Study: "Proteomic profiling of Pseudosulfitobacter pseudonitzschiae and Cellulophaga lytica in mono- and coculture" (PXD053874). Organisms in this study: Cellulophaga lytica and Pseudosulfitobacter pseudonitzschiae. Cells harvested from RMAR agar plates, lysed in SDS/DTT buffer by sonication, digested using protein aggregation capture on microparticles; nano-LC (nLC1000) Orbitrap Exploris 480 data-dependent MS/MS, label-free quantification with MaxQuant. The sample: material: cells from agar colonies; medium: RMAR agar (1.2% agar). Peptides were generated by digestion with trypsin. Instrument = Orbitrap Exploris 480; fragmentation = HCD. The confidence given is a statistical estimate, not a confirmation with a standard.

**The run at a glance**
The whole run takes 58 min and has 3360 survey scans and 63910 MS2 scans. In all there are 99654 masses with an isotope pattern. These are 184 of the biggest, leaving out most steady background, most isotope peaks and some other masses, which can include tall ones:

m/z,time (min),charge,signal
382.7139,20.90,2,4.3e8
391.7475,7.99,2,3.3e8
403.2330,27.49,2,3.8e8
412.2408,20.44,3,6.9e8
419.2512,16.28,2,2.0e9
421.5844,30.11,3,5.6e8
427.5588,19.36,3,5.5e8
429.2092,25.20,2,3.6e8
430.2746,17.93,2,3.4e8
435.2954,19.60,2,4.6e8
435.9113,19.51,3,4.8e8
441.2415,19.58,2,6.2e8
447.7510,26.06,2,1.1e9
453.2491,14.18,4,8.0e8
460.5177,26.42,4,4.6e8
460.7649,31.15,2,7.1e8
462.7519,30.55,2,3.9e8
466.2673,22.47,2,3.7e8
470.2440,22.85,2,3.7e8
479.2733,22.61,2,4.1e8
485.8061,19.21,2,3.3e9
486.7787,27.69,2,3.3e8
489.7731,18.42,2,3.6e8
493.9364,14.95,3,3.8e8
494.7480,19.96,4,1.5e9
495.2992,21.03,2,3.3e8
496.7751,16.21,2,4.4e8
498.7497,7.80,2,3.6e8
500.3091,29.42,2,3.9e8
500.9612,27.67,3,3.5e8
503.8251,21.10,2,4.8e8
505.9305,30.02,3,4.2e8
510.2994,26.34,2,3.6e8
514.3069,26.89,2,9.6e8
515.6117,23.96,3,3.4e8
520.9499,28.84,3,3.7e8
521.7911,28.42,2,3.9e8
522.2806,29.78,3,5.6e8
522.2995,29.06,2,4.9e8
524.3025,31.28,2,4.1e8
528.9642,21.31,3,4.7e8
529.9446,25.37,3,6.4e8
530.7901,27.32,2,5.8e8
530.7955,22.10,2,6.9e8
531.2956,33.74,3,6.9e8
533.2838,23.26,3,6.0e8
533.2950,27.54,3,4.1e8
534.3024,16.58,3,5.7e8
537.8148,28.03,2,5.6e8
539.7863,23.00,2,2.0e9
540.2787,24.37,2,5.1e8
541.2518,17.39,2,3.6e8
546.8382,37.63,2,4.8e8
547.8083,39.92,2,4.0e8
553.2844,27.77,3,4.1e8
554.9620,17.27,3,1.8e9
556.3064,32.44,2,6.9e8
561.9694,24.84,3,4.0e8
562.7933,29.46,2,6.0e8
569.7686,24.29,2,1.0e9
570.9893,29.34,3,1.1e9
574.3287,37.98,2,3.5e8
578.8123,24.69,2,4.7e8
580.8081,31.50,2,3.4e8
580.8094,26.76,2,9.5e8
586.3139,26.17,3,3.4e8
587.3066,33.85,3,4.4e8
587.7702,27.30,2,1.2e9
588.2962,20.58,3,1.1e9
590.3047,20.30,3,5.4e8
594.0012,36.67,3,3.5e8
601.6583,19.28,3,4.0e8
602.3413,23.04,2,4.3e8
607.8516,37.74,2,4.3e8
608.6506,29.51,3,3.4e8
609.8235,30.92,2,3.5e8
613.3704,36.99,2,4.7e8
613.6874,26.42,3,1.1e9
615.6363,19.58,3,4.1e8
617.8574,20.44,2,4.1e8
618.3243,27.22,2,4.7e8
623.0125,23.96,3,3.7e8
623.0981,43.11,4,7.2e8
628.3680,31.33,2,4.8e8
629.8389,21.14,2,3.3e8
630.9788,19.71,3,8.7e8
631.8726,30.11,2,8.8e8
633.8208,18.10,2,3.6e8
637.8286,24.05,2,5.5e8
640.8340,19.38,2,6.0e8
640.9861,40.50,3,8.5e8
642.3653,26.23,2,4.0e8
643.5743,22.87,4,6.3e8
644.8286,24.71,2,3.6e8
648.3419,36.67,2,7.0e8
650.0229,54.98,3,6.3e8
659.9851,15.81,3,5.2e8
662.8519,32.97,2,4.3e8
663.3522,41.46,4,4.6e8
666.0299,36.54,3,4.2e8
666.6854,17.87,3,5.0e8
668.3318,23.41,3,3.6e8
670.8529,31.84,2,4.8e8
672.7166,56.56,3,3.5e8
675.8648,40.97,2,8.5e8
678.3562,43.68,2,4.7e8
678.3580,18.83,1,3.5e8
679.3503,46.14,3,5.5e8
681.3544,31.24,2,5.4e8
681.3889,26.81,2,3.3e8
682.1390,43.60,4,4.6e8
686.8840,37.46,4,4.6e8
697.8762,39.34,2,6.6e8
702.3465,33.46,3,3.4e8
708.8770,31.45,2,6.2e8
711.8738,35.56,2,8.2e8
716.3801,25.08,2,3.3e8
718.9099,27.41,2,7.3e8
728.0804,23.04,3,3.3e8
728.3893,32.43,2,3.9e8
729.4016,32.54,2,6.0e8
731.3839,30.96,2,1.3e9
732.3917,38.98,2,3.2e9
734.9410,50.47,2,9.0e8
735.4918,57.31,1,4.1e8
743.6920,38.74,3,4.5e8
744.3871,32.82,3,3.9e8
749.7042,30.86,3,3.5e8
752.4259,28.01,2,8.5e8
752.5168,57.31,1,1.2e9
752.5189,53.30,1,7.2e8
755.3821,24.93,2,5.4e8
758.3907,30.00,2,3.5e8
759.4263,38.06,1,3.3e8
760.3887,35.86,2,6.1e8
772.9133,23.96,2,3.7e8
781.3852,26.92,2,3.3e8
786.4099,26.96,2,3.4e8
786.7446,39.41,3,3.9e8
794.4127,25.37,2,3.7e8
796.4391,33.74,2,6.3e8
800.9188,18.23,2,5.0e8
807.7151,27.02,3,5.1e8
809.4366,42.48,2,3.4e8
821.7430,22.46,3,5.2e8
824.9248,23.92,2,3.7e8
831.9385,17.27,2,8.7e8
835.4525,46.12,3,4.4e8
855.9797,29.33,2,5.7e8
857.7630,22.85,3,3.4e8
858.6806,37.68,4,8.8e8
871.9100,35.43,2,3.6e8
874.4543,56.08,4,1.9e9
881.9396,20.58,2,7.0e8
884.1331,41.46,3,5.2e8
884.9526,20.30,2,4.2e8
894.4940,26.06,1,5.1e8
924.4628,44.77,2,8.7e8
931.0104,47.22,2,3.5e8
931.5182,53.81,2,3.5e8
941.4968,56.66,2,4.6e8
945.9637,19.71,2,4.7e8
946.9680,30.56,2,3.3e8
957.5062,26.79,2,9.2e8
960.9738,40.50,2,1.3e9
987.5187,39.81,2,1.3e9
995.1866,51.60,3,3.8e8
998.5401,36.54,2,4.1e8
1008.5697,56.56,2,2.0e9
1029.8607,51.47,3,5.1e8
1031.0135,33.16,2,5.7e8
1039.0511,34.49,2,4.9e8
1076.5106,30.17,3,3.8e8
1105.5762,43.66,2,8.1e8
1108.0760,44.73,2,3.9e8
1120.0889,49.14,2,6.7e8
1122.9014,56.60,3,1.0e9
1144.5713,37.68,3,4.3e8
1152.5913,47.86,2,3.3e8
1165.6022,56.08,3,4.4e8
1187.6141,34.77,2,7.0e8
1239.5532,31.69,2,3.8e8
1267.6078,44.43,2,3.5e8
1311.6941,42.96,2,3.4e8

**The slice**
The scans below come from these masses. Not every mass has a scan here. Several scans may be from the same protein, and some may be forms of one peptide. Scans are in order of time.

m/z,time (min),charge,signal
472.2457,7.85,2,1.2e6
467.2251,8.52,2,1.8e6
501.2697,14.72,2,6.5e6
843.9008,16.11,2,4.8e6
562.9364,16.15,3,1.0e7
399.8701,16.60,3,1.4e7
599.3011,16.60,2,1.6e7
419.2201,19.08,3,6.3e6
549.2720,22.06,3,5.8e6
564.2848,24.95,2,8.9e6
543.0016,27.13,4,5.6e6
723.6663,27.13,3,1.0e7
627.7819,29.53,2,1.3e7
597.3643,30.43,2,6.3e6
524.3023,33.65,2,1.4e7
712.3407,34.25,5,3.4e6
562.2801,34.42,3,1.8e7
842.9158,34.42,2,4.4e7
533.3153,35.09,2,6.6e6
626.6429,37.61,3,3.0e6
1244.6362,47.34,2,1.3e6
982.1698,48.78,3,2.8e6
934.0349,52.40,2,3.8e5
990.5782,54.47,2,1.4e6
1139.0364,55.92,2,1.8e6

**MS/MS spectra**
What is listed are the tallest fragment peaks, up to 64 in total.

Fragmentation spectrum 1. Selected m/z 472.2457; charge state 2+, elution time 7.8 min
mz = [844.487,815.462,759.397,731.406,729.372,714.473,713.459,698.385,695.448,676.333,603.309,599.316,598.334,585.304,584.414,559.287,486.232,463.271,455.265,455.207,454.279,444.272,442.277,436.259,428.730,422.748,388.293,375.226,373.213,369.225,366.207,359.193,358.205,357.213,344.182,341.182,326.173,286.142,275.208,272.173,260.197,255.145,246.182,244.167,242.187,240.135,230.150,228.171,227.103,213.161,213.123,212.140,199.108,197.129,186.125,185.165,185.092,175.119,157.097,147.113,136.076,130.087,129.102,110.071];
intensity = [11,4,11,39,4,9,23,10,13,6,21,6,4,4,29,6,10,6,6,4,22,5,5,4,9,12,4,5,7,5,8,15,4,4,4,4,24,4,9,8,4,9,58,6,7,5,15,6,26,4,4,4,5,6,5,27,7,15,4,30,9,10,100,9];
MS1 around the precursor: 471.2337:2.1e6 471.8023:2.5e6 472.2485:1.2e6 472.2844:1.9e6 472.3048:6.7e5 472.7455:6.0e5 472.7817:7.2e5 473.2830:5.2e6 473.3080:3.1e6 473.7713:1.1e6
Putative peptide: SPSISHTSK
Match confidence: 65%
Next best: another sequence or form [35%]
Protein: NADPH-dependent FMN reductase-like domain-containing protein (Celly_3132, F0RDZ4), if the peptide is right
Assigned peaks: 110.07 [Imm-H], 129.10 [y1-H2O], 130.09 [y1-NH3], 147.11 [y1], 157.10 [a2], 185.09 [b2], 428.73 [y8^2+], 559.29 [y5], 759.40 [y7]

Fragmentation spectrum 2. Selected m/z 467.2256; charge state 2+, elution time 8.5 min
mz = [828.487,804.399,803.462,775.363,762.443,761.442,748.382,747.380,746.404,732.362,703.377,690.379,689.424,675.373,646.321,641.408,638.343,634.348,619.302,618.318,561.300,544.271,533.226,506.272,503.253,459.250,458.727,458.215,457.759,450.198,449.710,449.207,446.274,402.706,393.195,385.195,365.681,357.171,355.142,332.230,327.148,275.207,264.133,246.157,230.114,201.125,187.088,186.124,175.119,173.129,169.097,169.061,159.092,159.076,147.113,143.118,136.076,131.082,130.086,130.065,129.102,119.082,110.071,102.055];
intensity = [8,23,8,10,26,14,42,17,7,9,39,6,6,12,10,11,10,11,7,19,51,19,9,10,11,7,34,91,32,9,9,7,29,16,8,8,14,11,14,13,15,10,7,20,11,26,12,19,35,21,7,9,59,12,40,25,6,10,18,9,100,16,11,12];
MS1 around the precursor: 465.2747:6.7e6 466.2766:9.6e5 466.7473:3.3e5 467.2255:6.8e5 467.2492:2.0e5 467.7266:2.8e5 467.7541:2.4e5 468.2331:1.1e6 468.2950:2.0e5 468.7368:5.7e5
Putative peptide: EGWDNGKK
Match confidence: 99%
Next best: none close
Protein: NADPH-dependent FMN reductase-like domain-containing protein (Celly_3132, F0RDZ4)
Assigned peaks: 102.06 [a1], 129.10 [y1-H2O], 130.09 [y1-NH3], 147.11 [y1], 159.08 [a2], 159.09 [Imm-W], 169.06 [b2-H2O], 275.21 [y2], 332.23 [y3], 355.14 [b3-H2O], 365.68 [y6-NH3^2+], 402.71 [y7^2+], 446.27 [y4], 458.22 [precursor-H2O^2+], 544.27 [y5-NH3], 561.30 [y5], 747.38 [y6], 804.40 [y7]

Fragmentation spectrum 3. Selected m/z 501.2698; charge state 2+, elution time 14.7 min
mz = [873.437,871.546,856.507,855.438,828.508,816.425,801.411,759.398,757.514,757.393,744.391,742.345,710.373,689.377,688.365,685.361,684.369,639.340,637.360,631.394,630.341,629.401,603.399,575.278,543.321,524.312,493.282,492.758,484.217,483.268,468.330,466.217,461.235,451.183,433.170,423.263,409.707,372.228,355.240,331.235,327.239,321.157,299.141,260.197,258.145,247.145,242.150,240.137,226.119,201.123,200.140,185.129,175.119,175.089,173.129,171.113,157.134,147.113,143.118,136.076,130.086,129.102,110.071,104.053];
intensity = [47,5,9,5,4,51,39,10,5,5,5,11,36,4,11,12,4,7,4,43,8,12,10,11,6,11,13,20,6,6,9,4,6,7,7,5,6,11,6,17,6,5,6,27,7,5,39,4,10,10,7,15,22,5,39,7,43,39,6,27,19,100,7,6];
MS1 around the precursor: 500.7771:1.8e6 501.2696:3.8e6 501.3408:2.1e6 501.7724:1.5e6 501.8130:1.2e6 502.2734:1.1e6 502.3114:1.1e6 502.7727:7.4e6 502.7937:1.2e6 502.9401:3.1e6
Putative peptide: KYADTYLK
Match confidence: 99%
Next best: none close
Protein: Mechanosensing system component YbdG (Celly_2827, F0RBJ4)
Assigned peaks: 129.10 [y1-H2O], 130.09 [y1-NH3], 136.08 [Imm-Y], 147.11 [y1], 260.20 [y2], 423.26 [y3], 451.18 [YADT internal], 492.76 [precursor-NH3^2+], 524.31 [y4], 639.34 [y5], 710.37 [y6], 742.35 [b6], 855.44 [b7], 873.44 [y7]
Further peaks fit a co-eluting peptide: SLGNSPDALK/2 at m/z 501.27, with 201.12 [b2], 258.15 [b3], 331.24 [y3], 744.39 [y7], 801.41 [y8]

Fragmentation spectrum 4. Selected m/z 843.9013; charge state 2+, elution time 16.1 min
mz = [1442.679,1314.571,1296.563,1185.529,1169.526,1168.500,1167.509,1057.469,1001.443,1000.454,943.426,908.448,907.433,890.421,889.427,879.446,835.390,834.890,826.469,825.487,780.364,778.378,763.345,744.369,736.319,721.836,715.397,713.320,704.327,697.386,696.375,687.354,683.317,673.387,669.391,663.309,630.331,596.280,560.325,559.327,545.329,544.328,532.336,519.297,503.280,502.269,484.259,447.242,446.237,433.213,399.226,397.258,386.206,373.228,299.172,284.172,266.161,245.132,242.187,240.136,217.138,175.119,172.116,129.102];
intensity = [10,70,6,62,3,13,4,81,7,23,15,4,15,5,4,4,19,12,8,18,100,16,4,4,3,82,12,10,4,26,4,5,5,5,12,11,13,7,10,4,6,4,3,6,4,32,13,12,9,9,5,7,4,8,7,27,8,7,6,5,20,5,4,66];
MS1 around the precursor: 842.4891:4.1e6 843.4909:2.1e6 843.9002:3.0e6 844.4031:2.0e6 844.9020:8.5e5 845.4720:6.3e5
Putative peptide: MLKEQGGYPSYGNSR
Match confidence: 99%
Next best: none close
Protein: NADPH-dependent FMN reductase-like domain-containing protein (Celly_3132, F0RDZ4)
Assigned peaks: 175.12 [y1], 217.14 [a2], 242.19 [LK internal], 245.13 [b2], 373.23 [b3], 386.21 [KEQ internal], 433.21 [y4], 484.26 [b4-H2O], 502.27 [b4], 596.28 [y5], 630.33 [b5], 683.32 [y6], 687.35 [b6], 704.33 [b13-H2O^2+], 713.32 [b13^2+], 721.84 [y13^2+], 744.37 [b7], 778.38 [y14^2+], 780.36 [y7], 834.89 [precursor-H2O^2+], 835.39 [precursor-NH3^2+], 889.43 [b8-H2O], 907.43 [b8], 943.43 [y8], 1000.45 [y9], 1057.47 [y10], 1167.51 [y11-H2O], 1168.50 [y11-NH3], 1185.53 [y11], 1296.56 [y12-H2O], 1314.57 [y12]

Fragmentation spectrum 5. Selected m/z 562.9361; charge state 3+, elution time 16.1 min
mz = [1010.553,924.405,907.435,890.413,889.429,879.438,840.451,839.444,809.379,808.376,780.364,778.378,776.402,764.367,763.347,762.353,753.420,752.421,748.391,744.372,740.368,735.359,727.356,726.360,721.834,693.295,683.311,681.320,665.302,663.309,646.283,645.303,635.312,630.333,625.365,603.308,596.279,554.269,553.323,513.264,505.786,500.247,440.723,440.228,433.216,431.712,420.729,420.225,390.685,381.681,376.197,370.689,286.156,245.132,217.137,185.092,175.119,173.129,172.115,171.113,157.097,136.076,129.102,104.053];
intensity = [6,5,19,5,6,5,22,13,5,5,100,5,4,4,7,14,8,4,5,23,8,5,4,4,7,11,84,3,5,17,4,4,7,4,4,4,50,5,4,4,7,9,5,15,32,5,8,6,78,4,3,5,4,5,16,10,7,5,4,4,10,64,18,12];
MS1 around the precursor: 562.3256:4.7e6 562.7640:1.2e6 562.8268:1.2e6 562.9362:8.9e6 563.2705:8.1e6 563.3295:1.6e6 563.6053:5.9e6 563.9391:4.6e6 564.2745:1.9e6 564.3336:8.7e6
Same neutral mass as scan 4, in a different charge state and at about the same time. Shared peaks include scan 4's b8, y1, y4, y5, y6, y7, y13^2+ and y14^2+.
Putative peptide: MLKEQGGYPSYGNSR
Match confidence: 99%
Next best: none close
Protein: NADPH-dependent FMN reductase-like domain-containing protein (Celly_3132, F0RDZ4)
Assigned peaks: 104.05 [Imm-M], 136.08 [Imm-Y], 157.10 [PS-CO internal], 175.12 [y1], 185.09 [PS internal], 217.14 [a2], 245.13 [b2], 376.20 [y3], 381.68 [y7-H2O^2+], 390.69 [y7^2+], 433.22 [y4], 596.28 [y5], 630.33 [b5], 665.30 [y6-H2O], 683.31 [y6], 721.83 [y13^2+], 726.36 [b7-H2O], 744.37 [b7], 762.35 [y7-H2O], 778.38 [y14^2+], 780.36 [y7], 879.44 [a8], 889.43 [b8-H2O], 890.41 [b8-NH3], 907.44 [b8]

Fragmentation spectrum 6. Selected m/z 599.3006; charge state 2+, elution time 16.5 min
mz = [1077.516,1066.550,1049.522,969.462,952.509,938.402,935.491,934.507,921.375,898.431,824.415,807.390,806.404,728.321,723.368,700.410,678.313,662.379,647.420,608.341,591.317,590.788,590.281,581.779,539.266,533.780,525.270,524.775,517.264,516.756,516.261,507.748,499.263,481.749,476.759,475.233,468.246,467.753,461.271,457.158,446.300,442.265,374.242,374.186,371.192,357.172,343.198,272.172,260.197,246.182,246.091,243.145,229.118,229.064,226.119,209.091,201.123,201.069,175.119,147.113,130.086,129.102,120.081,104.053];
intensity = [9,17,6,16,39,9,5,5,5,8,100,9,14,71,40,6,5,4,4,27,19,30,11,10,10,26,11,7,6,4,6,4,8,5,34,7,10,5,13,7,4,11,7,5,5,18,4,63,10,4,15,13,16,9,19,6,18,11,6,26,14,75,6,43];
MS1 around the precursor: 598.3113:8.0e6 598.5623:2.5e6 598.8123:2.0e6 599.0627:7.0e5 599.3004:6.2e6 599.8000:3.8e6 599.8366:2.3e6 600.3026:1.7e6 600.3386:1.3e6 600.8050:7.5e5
Putative peptide: MNKTDFSNLK
Match confidence: 99%
Next best: none close
Protein: NADPH-dependent FMN reductase-like domain-containing protein (Celly_3132, F0RDZ4)
Assigned peaks: 104.05 [Imm-M], 120.08 [Imm-F], 129.10 [y1-H2O], 130.09 [y1-NH3], 147.11 [y1], 229.06 [b2-NH3], 243.15 [NK internal], 246.09 [b2], 260.20 [y2], 374.19 [b3], 374.24 [y3], 461.27 [y4], 467.75 [y8-H2O^2+], 468.25 [y8-NH3^2+], 475.23 [b4], 476.76 [y8^2+], 524.78 [y9-H2O^2+], 525.27 [y9-NH3^2+], 533.78 [y9^2+], 590.79 [precursor-NH3^2+], 591.32 [y5-NH3], 608.34 [y5], 723.37 [y6], 806.40 [y7-H2O], 807.39 [y7-NH3], 824.42 [y7], 921.38 [b8-NH3], 934.51 [y8-H2O], 935.49 [y8-NH3], 938.40 [b8], 952.51 [y8], 1049.52 [y9-NH3], 1066.55 [y9]

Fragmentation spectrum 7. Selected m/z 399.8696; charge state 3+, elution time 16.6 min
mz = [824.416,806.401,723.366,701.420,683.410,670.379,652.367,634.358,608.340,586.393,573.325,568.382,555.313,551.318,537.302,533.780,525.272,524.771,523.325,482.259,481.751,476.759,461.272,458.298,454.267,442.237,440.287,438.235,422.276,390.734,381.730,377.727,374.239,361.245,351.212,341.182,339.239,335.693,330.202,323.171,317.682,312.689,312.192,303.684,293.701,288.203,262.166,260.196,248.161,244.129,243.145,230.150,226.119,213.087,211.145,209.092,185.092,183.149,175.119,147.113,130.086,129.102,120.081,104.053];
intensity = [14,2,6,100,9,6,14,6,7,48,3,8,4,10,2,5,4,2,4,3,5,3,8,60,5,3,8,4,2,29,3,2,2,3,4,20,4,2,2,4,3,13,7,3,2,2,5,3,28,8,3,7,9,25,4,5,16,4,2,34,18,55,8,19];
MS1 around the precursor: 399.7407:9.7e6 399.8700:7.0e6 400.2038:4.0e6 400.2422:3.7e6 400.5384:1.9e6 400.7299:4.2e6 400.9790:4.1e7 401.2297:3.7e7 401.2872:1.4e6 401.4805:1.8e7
Same neutral mass as scan 6, at another charge and at about the same time. Recurring here: scan 6's y2, y3, y4, y5, y6, y7, y8^2+ and y9^2+.
Putative peptide: MNKTDFSNLK
Match confidence: 99%
Next best: none close
Protein: NADPH-dependent FMN reductase-like domain-containing protein (Celly_3132, F0RDZ4)
Assigned peaks: 104.05 [Imm-M], 120.08 [Imm-F], 129.10 [y1-H2O], 130.09 [y1-NH3], 147.11 [y1], 260.20 [y2], 374.24 [y3], 461.27 [y4], 476.76 [y8^2+], 524.77 [y9-H2O^2+], 525.27 [y9-NH3^2+], 533.78 [y9^2+], 608.34 [y5], 723.37 [y6], 806.40 [y7-H2O], 824.42 [y7]

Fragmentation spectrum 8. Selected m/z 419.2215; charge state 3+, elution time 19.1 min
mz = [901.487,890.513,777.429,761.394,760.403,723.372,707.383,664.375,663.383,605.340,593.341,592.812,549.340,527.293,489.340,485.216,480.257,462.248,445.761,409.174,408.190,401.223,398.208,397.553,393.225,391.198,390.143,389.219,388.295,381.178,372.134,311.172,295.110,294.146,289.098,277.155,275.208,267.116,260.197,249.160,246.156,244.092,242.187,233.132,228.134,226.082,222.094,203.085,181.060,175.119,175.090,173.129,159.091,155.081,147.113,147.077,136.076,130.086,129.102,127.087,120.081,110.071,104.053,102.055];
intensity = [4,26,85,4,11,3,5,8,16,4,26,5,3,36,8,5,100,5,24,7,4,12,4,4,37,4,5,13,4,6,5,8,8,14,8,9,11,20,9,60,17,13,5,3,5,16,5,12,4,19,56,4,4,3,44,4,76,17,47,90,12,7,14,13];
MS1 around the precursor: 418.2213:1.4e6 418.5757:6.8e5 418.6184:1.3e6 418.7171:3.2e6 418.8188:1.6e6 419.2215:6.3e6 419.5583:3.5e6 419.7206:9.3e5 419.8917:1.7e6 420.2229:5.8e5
Putative peptide: AMYINC[+71.0371]TLKK
Match confidence: 90%
Next best: none close
Protein: NADPH-dependent FMN reductase-like domain-containing protein (Celly_3132, F0RDZ4)
Assigned peaks: 104.05 [Imm-M], 129.10 [y1-H2O], 130.09 [y1-NH3], 136.08 [Imm-Y], 147.11 [y1], 175.09 [a2], 203.09 [b2], 228.13 [IN internal], 242.19 [LK internal], 249.16 [YI-CO internal], 267.12 [MY-CO internal], 275.21 [y2], 277.16 [YI internal], 289.10 [NC[+71.0371] internal], 295.11 [MY internal], 372.13 [NC[+71.0371]T-H2O internal], 388.30 [y3], 389.22 [y6^2+], 390.14 [NC[+71.0371]T internal], 391.20 [YIN internal], 445.76 [y7^2+], 489.34 [y4], 527.29 [y8^2+], 592.81 [y9^2+], 663.38 [y5], 760.40 [y6-NH3], 777.43 [y6], 890.51 [y7]

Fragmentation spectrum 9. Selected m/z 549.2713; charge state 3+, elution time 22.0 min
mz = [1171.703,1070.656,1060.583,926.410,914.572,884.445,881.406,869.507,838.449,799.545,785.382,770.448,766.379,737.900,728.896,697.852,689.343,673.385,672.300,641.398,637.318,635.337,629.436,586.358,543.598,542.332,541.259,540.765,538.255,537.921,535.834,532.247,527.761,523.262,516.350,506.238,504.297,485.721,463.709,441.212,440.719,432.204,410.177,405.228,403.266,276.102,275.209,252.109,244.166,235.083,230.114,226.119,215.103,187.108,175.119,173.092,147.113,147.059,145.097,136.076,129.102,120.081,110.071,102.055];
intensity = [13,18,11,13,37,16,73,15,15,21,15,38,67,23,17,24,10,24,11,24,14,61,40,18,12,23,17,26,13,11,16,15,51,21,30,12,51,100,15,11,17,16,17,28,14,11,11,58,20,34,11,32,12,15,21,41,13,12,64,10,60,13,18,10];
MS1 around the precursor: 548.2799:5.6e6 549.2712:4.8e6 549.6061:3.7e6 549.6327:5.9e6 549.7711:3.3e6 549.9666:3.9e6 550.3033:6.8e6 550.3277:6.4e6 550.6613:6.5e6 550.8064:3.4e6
Putative peptide: NHSAINKDMMVMVR
Match confidence: 99%
Next best: none close
Protein: Mechanosensing system component YbdG (Celly_2827, F0RBJ4)
Assigned peaks: 110.07 [Imm-H], 175.12 [y1], 235.08 [b2-NH3], 252.11 [b2], 405.23 [y3], 410.18 [b4], 432.20 [b8-NH3^2+], 440.72 [b8^2+], 504.30 [y4], 506.24 [b9^2+], 523.26 [b5], 543.60 [precursor-NH3^3+], 635.34 [y5], 689.34 [y12-NH3^2+], 697.85 [y12^2+], 766.38 [y6], 881.41 [y7]

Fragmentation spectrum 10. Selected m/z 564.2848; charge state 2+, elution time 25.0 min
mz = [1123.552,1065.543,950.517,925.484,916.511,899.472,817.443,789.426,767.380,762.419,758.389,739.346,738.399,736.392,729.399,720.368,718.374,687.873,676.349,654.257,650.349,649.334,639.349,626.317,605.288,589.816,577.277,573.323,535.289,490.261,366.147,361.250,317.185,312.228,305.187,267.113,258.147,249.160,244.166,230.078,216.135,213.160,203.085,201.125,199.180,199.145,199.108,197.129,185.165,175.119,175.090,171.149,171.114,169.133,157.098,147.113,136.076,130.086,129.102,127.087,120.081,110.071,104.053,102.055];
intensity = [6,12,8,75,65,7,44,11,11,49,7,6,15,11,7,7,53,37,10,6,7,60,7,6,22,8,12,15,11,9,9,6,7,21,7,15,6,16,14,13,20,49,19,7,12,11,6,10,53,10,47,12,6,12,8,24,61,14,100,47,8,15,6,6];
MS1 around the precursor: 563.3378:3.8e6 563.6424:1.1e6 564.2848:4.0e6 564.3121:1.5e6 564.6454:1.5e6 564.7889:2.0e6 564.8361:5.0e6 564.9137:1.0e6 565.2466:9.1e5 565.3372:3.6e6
Relative to scan 8, this peptide measures about 128.09 Da lighter. Shared peaks include that scan's b2 and y1. Shifted by that mass: scan 8's y5 to 535.29 (y4 here), y6 to 649.33 (y5 here), y7 to 762.42 (y6 here).
Putative peptide: AMYINC[+71.0371]TLK
Match confidence: 90%
Next best: none close
Protein: NADPH-dependent FMN reductase-like domain-containing protein (Celly_3132, F0RDZ4)
Assigned peaks: 104.05 [Imm-M], 129.10 [y1-H2O], 130.09 [y1-NH3], 136.08 [Imm-Y], 147.11 [y1], 175.09 [a2], 203.09 [b2], 366.15 [b3], 535.29 [y4], 649.33 [y5], 762.42 [y6], 925.48 [y7]

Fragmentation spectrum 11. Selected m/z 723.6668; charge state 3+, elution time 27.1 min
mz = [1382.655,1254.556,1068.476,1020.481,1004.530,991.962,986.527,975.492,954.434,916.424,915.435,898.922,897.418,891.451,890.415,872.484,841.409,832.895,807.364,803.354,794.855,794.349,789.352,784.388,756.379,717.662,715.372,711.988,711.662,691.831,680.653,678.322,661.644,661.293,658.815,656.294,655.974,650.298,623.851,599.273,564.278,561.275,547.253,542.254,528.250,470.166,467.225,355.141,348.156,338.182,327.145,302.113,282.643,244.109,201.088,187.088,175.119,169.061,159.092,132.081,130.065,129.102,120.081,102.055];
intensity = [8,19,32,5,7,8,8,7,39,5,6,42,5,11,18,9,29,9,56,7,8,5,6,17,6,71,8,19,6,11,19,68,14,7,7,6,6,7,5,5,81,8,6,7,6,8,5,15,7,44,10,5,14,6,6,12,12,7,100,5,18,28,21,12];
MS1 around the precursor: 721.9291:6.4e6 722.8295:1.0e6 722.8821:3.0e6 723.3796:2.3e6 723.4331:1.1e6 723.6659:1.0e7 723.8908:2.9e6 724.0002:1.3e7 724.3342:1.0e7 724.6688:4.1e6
Putative peptide: EGWDNGKKWNFENPEYR
Match confidence: 99%
Next best: none close
Protein: NADPH-dependent FMN reductase-like domain-containing protein (Celly_3132, F0RDZ4)
Assigned peaks: 102.06 [a1], 120.08 [Imm-F], 159.09 [Imm-W], 169.06 [b2-H2O], 175.12 [y1], 244.11 [GW internal], 282.64 [y4^2+], 302.11 [WD internal], 338.18 [y2], 355.14 [b3-H2O], 467.23 [y3], 470.17 [b4-H2O], 542.25 [b9-H2O^2+], 547.25 [y4-NH3], 564.28 [y4], 599.27 [b10-H2O^2+], 661.29 [y5-NH3], 661.64 [y15^3+], 678.32 [y5], 680.65 [y16^3+], 691.83 [y10^2+], 717.66 [precursor-H2O^3+], 784.39 [y12^2+], 789.35 [y6-H2O], 794.35 [b13-H2O^2+], 794.86 [b13-H2O^2+ M+1], 803.35 [b13^2+], 807.36 [y6], 832.90 [y13-NH3^2+], 841.41 [y13^2+], 890.42 [y14-NH3^2+], 897.42 [b8-H2O], 898.92 [y14^2+], 915.44 [b8], 954.43 [y7], 991.96 [y15^2+], 1020.48 [y16^2+], 1068.48 [y8], 1254.56 [y9], 1382.66 [y10]

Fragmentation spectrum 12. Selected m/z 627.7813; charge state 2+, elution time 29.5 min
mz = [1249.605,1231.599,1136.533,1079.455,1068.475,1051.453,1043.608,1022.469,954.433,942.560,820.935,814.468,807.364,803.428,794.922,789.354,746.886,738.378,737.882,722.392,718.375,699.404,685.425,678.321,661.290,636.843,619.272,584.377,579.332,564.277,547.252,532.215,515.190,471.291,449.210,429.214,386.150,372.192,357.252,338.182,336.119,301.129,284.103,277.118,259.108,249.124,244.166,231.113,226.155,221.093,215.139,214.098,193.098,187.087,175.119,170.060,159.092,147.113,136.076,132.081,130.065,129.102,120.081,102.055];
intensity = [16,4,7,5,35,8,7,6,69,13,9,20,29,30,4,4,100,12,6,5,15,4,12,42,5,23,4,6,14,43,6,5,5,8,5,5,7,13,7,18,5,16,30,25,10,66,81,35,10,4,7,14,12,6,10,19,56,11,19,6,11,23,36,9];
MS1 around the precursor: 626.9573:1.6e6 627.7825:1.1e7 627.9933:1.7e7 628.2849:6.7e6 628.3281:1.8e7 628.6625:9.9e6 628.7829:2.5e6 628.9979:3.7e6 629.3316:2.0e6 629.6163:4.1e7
Compared with scan 11, the neutral mass is about 914.43 Da lighter. The peaks in common include scan 11's y1, y2, y4, y5, y6, y7 and y8.
Putative peptide: WNFENPEYR
Match confidence: 99%
Next best: none close
Protein: NADPH-dependent FMN reductase-like domain-containing protein (Celly_3132, F0RDZ4)
Assigned peaks: 102.06 [Imm-E], 120.08 [Imm-F], 136.08 [Imm-Y], 159.09 [Imm-W], 175.12 [y1], 284.10 [b2-NH3], 301.13 [b2], 338.18 [y2], 449.21 [y3-H2O], 547.25 [y4-NH3], 564.28 [y4], 619.27 [precursor-NH3^2+], 661.29 [y5-NH3], 678.32 [y5], 789.35 [y6-H2O], 807.36 [y6], 954.43 [y7], 1051.45 [y8-NH3], 1068.48 [y8]
Further peaks fit a co-eluting peptide: EFLGYDNTKETINLPK/3 at m/z 627.99, with 147.11 [y1], 244.17 [y2], 277.12 [b2], 357.25 [y3], 471.29 [y4], 584.38 [y5], 685.43 [y6], 814.47 [y7], 942.56 [y8], 1043.61 [y9]

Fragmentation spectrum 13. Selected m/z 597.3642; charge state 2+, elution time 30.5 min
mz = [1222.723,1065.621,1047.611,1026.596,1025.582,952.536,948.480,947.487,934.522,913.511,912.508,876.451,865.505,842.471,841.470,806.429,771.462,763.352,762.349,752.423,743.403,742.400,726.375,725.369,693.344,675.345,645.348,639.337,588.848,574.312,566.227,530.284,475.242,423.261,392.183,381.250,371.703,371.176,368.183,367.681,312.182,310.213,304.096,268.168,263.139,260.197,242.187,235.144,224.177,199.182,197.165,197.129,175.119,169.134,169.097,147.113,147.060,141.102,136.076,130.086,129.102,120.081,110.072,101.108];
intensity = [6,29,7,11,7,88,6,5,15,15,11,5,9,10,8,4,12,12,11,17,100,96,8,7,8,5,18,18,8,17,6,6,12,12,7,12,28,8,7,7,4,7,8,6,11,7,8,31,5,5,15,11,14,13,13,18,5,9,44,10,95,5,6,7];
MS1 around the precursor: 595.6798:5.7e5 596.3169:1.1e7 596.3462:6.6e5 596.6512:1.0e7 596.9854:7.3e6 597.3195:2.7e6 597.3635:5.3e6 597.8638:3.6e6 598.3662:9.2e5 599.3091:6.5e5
Putative peptide: KISLITDYIK
Match confidence: 99%
Next best: none close
Protein: Mechanosensing system component YbdG (Celly_2827, F0RBJ4)
Assigned peaks: 101.11 [a1], 129.10 [y1-H2O], 130.09 [y1-NH3], 136.08 [Imm-Y], 147.11 [y1], 224.18 [b2-H2O], 242.19 [b2], 260.20 [y2], 392.18 [DYI internal], 423.26 [y3], 588.85 [precursor-NH3^2+], 639.34 [y5], 752.42 [y6], 771.46 [b7], 865.51 [y7], 934.52 [b8], 952.54 [y8], 1047.61 [b9], 1065.62 [y9]

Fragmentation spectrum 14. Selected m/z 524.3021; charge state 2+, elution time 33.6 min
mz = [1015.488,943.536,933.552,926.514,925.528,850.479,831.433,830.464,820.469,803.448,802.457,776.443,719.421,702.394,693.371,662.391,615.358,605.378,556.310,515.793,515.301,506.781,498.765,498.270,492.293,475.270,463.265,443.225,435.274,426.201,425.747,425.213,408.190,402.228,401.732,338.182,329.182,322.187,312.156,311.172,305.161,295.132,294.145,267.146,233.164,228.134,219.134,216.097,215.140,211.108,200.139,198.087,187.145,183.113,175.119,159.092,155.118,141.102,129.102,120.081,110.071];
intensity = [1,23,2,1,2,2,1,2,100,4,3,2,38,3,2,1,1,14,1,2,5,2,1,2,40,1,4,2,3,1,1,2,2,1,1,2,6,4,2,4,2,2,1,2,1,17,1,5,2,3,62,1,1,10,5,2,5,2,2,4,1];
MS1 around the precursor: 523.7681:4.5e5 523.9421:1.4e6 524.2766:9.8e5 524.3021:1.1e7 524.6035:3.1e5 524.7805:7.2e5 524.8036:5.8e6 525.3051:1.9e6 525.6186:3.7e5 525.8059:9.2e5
Putative peptide: NLTNIGLFR
Match confidence: 99%
Next best: none close
Protein: Mechanosensing system component YbdG (Celly_2827, F0RBJ4)
Assigned peaks: 120.08 [Imm-F], 175.12 [y1], 187.15 [LT-CO internal], 198.09 [TN-H2O internal], 200.14 [a2], 211.11 [b2-NH3], 215.14 [LT internal], 216.10 [TN internal], 228.13 [b2], 305.16 [y2-NH3], 311.17 [b3-H2O], 312.16 [b3-NH3], 322.19 [y2], 329.18 [b3], 401.73 [y7-H2O^2+], 402.23 [y7-NH3^2+], 425.21 [b4-H2O], 426.20 [b4-NH3], 435.27 [y3], 443.23 [b4], 475.27 [y4-NH3], 492.29 [y4], 515.30 [precursor-H2O^2+], 515.79 [precursor-NH3^2+], 556.31 [b5], 605.38 [y5], 702.39 [y6-NH3], 719.42 [y6], 802.46 [y7-H2O], 803.45 [y7-NH3], 820.47 [y7], 933.55 [y8]

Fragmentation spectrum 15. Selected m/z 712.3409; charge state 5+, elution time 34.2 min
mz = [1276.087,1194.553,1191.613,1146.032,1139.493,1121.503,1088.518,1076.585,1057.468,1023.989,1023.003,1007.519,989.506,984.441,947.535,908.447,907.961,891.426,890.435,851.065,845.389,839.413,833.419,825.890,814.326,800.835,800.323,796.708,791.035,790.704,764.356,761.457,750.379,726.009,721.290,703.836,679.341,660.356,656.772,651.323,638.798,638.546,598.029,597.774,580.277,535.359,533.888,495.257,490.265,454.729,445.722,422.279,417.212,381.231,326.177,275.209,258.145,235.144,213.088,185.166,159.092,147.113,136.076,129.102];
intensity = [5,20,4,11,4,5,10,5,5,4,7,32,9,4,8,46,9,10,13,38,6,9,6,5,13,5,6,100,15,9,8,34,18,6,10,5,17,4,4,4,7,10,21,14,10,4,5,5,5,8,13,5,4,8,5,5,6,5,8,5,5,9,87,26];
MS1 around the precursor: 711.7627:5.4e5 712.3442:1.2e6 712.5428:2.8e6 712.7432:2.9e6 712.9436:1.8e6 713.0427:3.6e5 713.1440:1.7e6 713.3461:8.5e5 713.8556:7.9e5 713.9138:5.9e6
Putative peptide: LVDHDVATGVYPDMTEHGWDKDEWPELFKK
Match confidence: 99%
Next best: none close
Protein: NADPH-dependent FMN reductase-like domain-containing protein (Celly_3132, F0RDZ4)
Assigned peaks: 129.10 [y1-H2O], 136.08 [Imm-Y], 147.11 [y1], 159.09 [Imm-W], 185.17 [a2], 213.09 [PD internal], 258.15 [TGV internal], 275.21 [y2], 381.23 [y6^2+], 417.21 [b8-H2O^2+], 422.28 [y3], 445.72 [b9-H2O^2+], 454.73 [b9^2+], 495.26 [b10-H2O^2+], 535.36 [y4], 580.28 [b5], 660.36 [y10^2+], 679.34 [b6], 726.01 [y17^3+], 750.38 [b7], 761.46 [y6], 764.36 [y18^3+], 796.71 [y19^3+], 833.42 [b8-H2O], 839.41 [y13^2+], 851.07 [y20^3+], 890.44 [b9-H2O], 907.96 [y14^2+], 908.45 [b9], 947.54 [y7], 989.51 [b10-H2O], 1007.52 [b10], 1023.00 [y16^2+], 1076.59 [y8], 1088.52 [y17^2+], 1146.03 [y18^2+], 1191.61 [y9], 1194.55 [y19^2+], 1276.09 [y20^2+]

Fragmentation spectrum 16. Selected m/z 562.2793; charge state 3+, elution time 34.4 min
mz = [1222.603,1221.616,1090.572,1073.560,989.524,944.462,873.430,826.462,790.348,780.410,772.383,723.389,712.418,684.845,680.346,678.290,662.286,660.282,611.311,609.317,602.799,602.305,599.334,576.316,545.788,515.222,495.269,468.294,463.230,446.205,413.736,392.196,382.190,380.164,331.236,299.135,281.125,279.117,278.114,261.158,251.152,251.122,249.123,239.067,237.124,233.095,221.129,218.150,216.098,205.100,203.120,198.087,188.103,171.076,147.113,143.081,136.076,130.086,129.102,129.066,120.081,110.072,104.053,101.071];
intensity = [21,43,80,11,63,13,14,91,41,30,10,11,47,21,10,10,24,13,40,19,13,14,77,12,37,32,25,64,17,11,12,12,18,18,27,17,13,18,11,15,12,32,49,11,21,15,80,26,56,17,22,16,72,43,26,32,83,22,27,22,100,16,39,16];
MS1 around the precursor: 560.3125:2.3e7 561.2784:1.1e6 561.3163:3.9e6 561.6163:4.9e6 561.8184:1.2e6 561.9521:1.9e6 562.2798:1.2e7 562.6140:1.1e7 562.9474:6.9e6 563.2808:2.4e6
Putative peptide: NTTFMTYNLMHLAK
Match confidence: 99%
Next best: none close
Protein: NADPH-dependent FMN reductase-like domain-containing protein (Celly_3132, F0RDZ4)
Assigned peaks: 104.05 [Imm-M], 110.07 [Imm-H], 120.08 [Imm-F], 129.10 [y1-H2O], 130.09 [y1-NH3], 136.08 [Imm-Y], 147.11 [y1], 188.10 [a2], 198.09 [b2-H2O], 205.10 [MT-CO internal], 216.10 [b2], 218.15 [y2], 221.13 [TF-CO internal], 233.10 [MT internal], 249.12 [TF internal], 251.12 [FM-CO internal], 251.15 [HL internal], 278.11 [YN internal], 279.12 [FM internal], 299.14 [b3-H2O], 331.24 [y3], 380.16 [TFM internal], 382.19 [LMH internal], 413.74 [y7^2+], 446.21 [b4-H2O], 468.29 [y4], 495.27 [y8^2+], 545.79 [y9^2+], 599.33 [y5], 602.31 [y10-H2O^2+], 602.80 [y10-NH3^2+], 611.31 [y10^2+], 678.29 [b6-H2O], 684.85 [y11^2+], 712.42 [y6], 826.46 [y7], 989.52 [y8], 1090.57 [y9], 1221.62 [y10]

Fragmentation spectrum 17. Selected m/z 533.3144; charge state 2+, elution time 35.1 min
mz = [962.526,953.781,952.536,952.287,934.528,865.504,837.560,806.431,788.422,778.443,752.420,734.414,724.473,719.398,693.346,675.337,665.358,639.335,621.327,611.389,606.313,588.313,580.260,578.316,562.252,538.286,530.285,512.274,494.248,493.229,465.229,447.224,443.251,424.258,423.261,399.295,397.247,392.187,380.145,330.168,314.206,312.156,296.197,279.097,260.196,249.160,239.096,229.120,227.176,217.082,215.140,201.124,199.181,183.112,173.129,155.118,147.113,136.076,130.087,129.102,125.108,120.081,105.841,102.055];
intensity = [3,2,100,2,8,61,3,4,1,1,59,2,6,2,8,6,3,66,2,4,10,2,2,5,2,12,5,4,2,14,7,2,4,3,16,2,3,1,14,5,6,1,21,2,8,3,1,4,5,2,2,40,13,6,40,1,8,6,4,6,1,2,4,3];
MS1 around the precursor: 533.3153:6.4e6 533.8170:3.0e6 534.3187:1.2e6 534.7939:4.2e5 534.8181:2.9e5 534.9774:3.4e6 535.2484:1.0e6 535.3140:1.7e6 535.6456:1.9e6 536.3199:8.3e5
Compared with scan 13, the neutral mass is about 128.10 Da lighter. Shared peaks include that scan's y1, y2, y3, y5, y6, y7 and y8. Moved by the same mass: scan 13's b8 to 806.43 (b7 here).
Putative peptide: ISLITDYIK
Match confidence: 99%
Next best: none close
Protein: Mechanosensing system component YbdG (Celly_2827, F0RBJ4)
Assigned peaks: 129.10 [y1-H2O], 130.09 [y1-NH3], 136.08 [Imm-Y], 147.11 [y1], 173.13 [a2], 183.11 [b2-H2O], 199.18 [LI-CO internal], 201.12 [b2], 215.14 [IT internal], 217.08 [TD internal], 227.18 [LI internal], 260.20 [y2], 279.10 [DY internal], 296.20 [b3-H2O], 312.16 [ITD-H2O internal], 314.21 [b3], 330.17 [ITD internal], 380.15 [TDY internal], 423.26 [y3], 443.25 [LITD internal], 493.23 [ITDY internal], 538.29 [y4], 621.33 [y5-H2O], 639.34 [y5], 734.41 [y6-H2O], 752.42 [y6], 788.42 [b7-H2O], 806.43 [b7], 865.50 [y7], 934.53 [y8-H2O], 952.54 [y8]

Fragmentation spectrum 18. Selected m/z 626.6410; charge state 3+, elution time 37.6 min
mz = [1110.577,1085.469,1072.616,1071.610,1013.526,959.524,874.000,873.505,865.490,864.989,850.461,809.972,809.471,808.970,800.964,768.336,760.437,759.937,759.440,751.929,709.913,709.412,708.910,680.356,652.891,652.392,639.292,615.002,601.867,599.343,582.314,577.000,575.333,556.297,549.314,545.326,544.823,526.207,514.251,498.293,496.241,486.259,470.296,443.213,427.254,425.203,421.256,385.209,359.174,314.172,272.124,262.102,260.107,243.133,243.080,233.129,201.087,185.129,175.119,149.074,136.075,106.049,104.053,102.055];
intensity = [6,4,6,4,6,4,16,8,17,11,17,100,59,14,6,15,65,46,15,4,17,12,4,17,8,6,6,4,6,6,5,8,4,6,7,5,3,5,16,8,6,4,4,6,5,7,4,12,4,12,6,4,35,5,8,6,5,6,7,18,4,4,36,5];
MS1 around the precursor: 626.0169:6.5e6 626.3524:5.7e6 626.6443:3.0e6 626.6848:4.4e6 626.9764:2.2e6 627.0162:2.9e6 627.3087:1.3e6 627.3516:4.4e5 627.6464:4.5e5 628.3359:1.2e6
Putative peptide: MHEQLEPYGIMQFVR
Match confidence: 99%
Next best: none close
Protein: Acetolactate synthase small subunit (Celly_2748, F0RAY8)
Assigned peaks: 102.06 [Imm-E], 104.05 [Imm-M], 136.08 [Imm-Y], 175.12 [y1], 421.26 [y3], 526.21 [b4], 549.31 [y4], 639.29 [b5], 680.36 [y5], 768.34 [b6], 850.46 [y7], 1013.53 [y8], 1085.47 [b9], 1110.58 [y9]

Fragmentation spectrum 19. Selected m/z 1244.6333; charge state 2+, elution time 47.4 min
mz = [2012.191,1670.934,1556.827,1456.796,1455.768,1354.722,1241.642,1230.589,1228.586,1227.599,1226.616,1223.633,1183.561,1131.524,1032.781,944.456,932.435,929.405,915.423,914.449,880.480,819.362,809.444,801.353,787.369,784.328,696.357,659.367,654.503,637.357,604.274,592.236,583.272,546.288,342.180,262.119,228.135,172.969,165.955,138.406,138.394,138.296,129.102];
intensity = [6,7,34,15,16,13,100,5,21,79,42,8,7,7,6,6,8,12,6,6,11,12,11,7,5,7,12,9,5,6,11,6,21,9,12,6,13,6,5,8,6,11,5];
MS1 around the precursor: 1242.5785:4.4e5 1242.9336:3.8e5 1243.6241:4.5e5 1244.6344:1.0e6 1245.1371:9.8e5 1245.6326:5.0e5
Putative peptide: VQNFDNTITTIPTYALISDSFK
Match confidence: 99%
Next best: none close
Protein: Mechanosensing system component YbdG (Celly_2827, F0RBJ4)
Assigned peaks: 129.10 [y1-H2O], 228.14 [b2], 262.12 [NF internal], 342.18 [b3], 583.27 [y5], 604.27 [b5], 696.36 [y6], 801.35 [b7-H2O], 809.44 [y7], 819.36 [b7], 880.48 [y8], 914.45 [b8-H2O], 915.42 [b8-NH3], 932.44 [b8], 1223.63 [y11-H2O], 1230.59 [b11-NH3], 1241.64 [y11], 1354.72 [y12], 1455.77 [y13], 1556.83 [y14]

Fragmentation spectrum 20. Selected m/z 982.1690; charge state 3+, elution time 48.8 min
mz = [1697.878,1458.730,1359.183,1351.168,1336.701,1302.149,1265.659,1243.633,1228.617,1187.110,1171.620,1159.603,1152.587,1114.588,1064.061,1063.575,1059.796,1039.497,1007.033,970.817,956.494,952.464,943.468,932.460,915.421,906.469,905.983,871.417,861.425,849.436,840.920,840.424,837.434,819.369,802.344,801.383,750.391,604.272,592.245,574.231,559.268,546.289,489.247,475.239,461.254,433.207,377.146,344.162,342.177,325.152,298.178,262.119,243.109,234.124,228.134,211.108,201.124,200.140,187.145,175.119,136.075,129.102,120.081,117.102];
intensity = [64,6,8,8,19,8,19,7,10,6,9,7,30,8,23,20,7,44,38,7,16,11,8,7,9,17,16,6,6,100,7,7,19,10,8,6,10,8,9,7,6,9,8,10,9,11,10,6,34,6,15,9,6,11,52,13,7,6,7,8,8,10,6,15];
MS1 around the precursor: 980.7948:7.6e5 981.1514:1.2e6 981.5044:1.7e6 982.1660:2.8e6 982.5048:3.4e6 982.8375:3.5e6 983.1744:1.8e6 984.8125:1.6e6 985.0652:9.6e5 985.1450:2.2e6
Against scan 19, the neutral mass is about 456.23 Da heavier. Shared peaks include scan 19's b2, b3, b5 and b7. Shifted by that mass: that scan's y5 to 1039.50 (y8 here), y6 to 1152.59 (y9 here), y7 to 1265.66 (y10 here), y8 to 1336.70 (y11 here), y11 to 1697.88 (y14 here).
Putative peptide: VQNFDNTITTIPTYALISDSFKNWR
Match confidence: 99%
Next best: none close
Protein: Mechanosensing system component YbdG (Celly_2827, F0RBJ4)
Assigned peaks: 120.08 [Imm-F], 136.08 [Imm-Y], 175.12 [y1], 200.14 [a2], 201.12 [IS internal], 211.11 [b2-NH3], 228.13 [b2], 234.12 [NF-CO internal], 243.11 [QN internal], 262.12 [NF internal], 325.15 [b3-NH3], 342.18 [b3], 377.15 [NFD internal], 433.21 [PTYA internal], 461.25 [a4], 475.24 [y3], 489.25 [b4], 546.29 [PTYAL internal], 604.27 [b5], 750.39 [y5], 802.34 [b7-NH3], 819.37 [b7], 837.43 [y6], 840.42 [y14-H2O^2+], 840.92 [y14-NH3^2+], 849.44 [y14^2+], 905.98 [y15^2+], 915.42 [b8-NH3], 932.46 [b8], 952.46 [y7], 956.49 [y16^2+], 1007.03 [y17^2+], 1039.50 [y8], 1063.58 [y18^2+], 1152.59 [y9], 1228.62 [y21^2+], 1265.66 [y10], 1302.15 [y22^2+], 1336.70 [y11], 1359.18 [y23^2+], 1697.88 [y14]

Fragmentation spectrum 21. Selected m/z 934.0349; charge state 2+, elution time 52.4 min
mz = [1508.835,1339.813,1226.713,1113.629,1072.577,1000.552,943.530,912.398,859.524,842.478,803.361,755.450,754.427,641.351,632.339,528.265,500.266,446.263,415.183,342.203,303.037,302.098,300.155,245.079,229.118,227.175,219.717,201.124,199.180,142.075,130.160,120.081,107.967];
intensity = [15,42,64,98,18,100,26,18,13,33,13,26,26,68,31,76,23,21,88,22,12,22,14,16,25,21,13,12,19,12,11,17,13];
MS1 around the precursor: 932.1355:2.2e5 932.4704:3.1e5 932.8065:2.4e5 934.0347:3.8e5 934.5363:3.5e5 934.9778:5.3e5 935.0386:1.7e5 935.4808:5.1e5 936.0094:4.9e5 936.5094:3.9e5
Putative peptide: IDADILIIGTPIWLGEK
Match confidence: 99%
Next best: none close
Protein: NADPH-dependent FMN reductase-like domain-containing protein (Celly_3132, F0RDZ4)
Assigned peaks: 199.18 [IL-CO internal], 201.12 [a2], 227.18 [IL internal], 229.12 [b2], 300.16 [b3], 302.10 [DAD internal], 342.20 [DIL internal], 415.18 [b4], 446.26 [y4], 528.27 [b5], 632.34 [y5], 641.35 [b6], 754.43 [b7], 842.48 [y7], 943.53 [y8], 1000.55 [y9], 1113.63 [y10], 1226.71 [y11], 1339.81 [y12]

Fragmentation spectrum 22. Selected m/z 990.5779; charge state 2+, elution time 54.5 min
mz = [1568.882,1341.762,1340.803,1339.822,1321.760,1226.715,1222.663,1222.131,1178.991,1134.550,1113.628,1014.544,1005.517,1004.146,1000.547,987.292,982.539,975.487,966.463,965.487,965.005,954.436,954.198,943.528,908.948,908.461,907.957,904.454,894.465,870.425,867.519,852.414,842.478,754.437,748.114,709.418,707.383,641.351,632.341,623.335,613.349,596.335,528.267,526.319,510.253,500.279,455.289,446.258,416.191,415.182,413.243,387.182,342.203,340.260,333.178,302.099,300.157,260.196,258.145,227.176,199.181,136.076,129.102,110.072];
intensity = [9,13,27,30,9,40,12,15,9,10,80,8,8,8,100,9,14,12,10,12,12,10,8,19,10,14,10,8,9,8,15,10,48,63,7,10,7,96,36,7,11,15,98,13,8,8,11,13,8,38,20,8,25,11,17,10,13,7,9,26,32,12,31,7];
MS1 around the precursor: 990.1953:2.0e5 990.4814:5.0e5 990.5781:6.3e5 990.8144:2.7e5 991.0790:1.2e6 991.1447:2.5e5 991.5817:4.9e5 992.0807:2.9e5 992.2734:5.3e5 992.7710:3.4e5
Compared with scan 21, this peptide measures about 113.09 Da heavier. The peaks in common include that scan's y4, y5, y7, y8, y9, y10 and y11. Moved by the same mass: scan 21's b2 to 342.20 (b3 here), b3 to 413.24 (b4 here), b4 to 528.27 (b5 here), b5 to 641.35 (b6 here), b6 to 754.44 (b7 here).
Putative peptide: IIDADILIIGTPIWLGEK
Match confidence: 99%
Next best: none close
Protein: NADPH-dependent FMN reductase-like domain-containing protein (Celly_3132, F0RDZ4)
Assigned peaks: 129.10 [y1-H2O], 199.18 [a2], 227.18 [b2], 258.15 [y2-H2O], 300.16 [IDA internal], 302.10 [DAD internal], 333.18 [y3], 340.26 [ILI internal], 342.20 [b3], 413.24 [b4], 415.18 [IDAD internal], 446.26 [y4], 455.29 [DILI internal], 510.25 [b5-H2O], 528.27 [b5], 623.34 [b6-H2O], 632.34 [y5], 641.35 [b6], 754.44 [b7], 842.48 [y7], 867.52 [b8], 943.53 [y8], 982.54 [y9-H2O], 1000.55 [y9], 1113.63 [y10], 1226.72 [y11]

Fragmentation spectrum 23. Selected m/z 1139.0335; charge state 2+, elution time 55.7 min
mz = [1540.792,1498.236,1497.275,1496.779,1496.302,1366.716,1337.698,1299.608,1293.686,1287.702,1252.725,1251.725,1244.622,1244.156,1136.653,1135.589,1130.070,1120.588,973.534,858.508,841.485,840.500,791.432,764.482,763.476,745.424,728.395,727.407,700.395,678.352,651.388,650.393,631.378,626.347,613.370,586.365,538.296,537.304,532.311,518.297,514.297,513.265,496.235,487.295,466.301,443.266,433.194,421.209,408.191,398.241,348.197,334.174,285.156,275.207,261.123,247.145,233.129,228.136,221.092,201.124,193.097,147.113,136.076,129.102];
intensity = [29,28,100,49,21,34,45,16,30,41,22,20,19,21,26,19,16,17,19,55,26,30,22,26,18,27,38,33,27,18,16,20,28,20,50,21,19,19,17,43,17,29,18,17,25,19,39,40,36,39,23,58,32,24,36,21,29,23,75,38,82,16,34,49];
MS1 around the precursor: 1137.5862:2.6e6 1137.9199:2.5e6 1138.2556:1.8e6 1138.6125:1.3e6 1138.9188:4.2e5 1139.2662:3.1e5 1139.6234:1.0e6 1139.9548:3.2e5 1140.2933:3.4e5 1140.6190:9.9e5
Putative peptide: none found

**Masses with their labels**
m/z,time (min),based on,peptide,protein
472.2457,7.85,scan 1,SPSISHTSK (uncertain),"NADPH-dependent FMN reductase-like domain-containing protein (F0RDZ4), if the peptide is right"
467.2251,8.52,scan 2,EGWDNGKK,NADPH-dependent FMN reductase-like domain-containing protein (F0RDZ4)
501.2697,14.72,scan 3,KYADTYLK,Mechanosensing system component YbdG (F0RBJ4)
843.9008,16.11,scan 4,MLKEQGGYPSYGNSR,NADPH-dependent FMN reductase-like domain-containing protein (F0RDZ4)
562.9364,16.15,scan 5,MLKEQGGYPSYGNSR,NADPH-dependent FMN reductase-like domain-containing protein (F0RDZ4)
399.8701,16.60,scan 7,MNKTDFSNLK,NADPH-dependent FMN reductase-like domain-containing protein (F0RDZ4)
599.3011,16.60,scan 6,MNKTDFSNLK,NADPH-dependent FMN reductase-like domain-containing protein (F0RDZ4)
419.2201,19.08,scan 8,AMYINC[+71.0371]TLKK,NADPH-dependent FMN reductase-like domain-containing protein (F0RDZ4)
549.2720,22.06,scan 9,NHSAINKDMMVMVR,Mechanosensing system component YbdG (F0RBJ4)
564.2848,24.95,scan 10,AMYINC[+71.0371]TLK,NADPH-dependent FMN reductase-like domain-containing protein (F0RDZ4)
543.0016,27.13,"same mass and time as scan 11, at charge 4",EGWDNGKKWNFENPEYR,NADPH-dependent FMN reductase-like domain-containing protein (F0RDZ4)
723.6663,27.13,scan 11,EGWDNGKKWNFENPEYR,NADPH-dependent FMN reductase-like domain-containing protein (F0RDZ4)
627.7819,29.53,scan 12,WNFENPEYR,NADPH-dependent FMN reductase-like domain-containing protein (F0RDZ4)
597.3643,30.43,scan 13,KISLITDYIK,Mechanosensing system component YbdG (F0RBJ4)
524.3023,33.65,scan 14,NLTNIGLFR,Mechanosensing system component YbdG (F0RBJ4)
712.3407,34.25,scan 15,LVDHDVATGVYPDMTEHGWDKDEWPELFKK,NADPH-dependent FMN reductase-like domain-containing protein (F0RDZ4)
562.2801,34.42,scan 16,NTTFMTYNLMHLAK,NADPH-dependent FMN reductase-like domain-containing protein (F0RDZ4)
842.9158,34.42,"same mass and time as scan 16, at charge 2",NTTFMTYNLMHLAK,NADPH-dependent FMN reductase-like domain-containing protein (F0RDZ4)
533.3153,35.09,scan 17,ISLITDYIK,Mechanosensing system component YbdG (F0RBJ4)
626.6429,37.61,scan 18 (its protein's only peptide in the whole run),MHEQLEPYGIMQFVR,Acetolactate synthase small subunit (F0RAY8) (rests on one peptide)
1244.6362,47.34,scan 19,VQNFDNTITTIPTYALISDSFK,Mechanosensing system component YbdG (F0RBJ4)
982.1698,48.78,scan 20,VQNFDNTITTIPTYALISDSFKNWR,Mechanosensing system component YbdG (F0RBJ4)
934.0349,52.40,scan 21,IDADILIIGTPIWLGEK,NADPH-dependent FMN reductase-like domain-containing protein (F0RDZ4)
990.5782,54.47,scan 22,IIDADILIIGTPIWLGEK,NADPH-dependent FMN reductase-like domain-containing protein (F0RDZ4)
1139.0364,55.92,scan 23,unlabelled,-

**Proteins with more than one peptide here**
- Scans 2, 4, 5, 6, 7, 8, 10, 11, 12, 15, 16, 21 and 22: 11 peptides of NADPH-dependent FMN reductase-like domain-containing protein (Celly_3132, F0RDZ4). These scans cover residues 1-20, 50-97 and 199-244 of its 244 residues. Scan 1 may belong here too.
- Scans 3, 9, 13, 14, 17, 19 and 20: 7 peptides of Mechanosensing system component YbdG (Celly_2827, F0RBJ4). These scans cover residues 237-261, 295-304 and 329-359 of its 425 residues.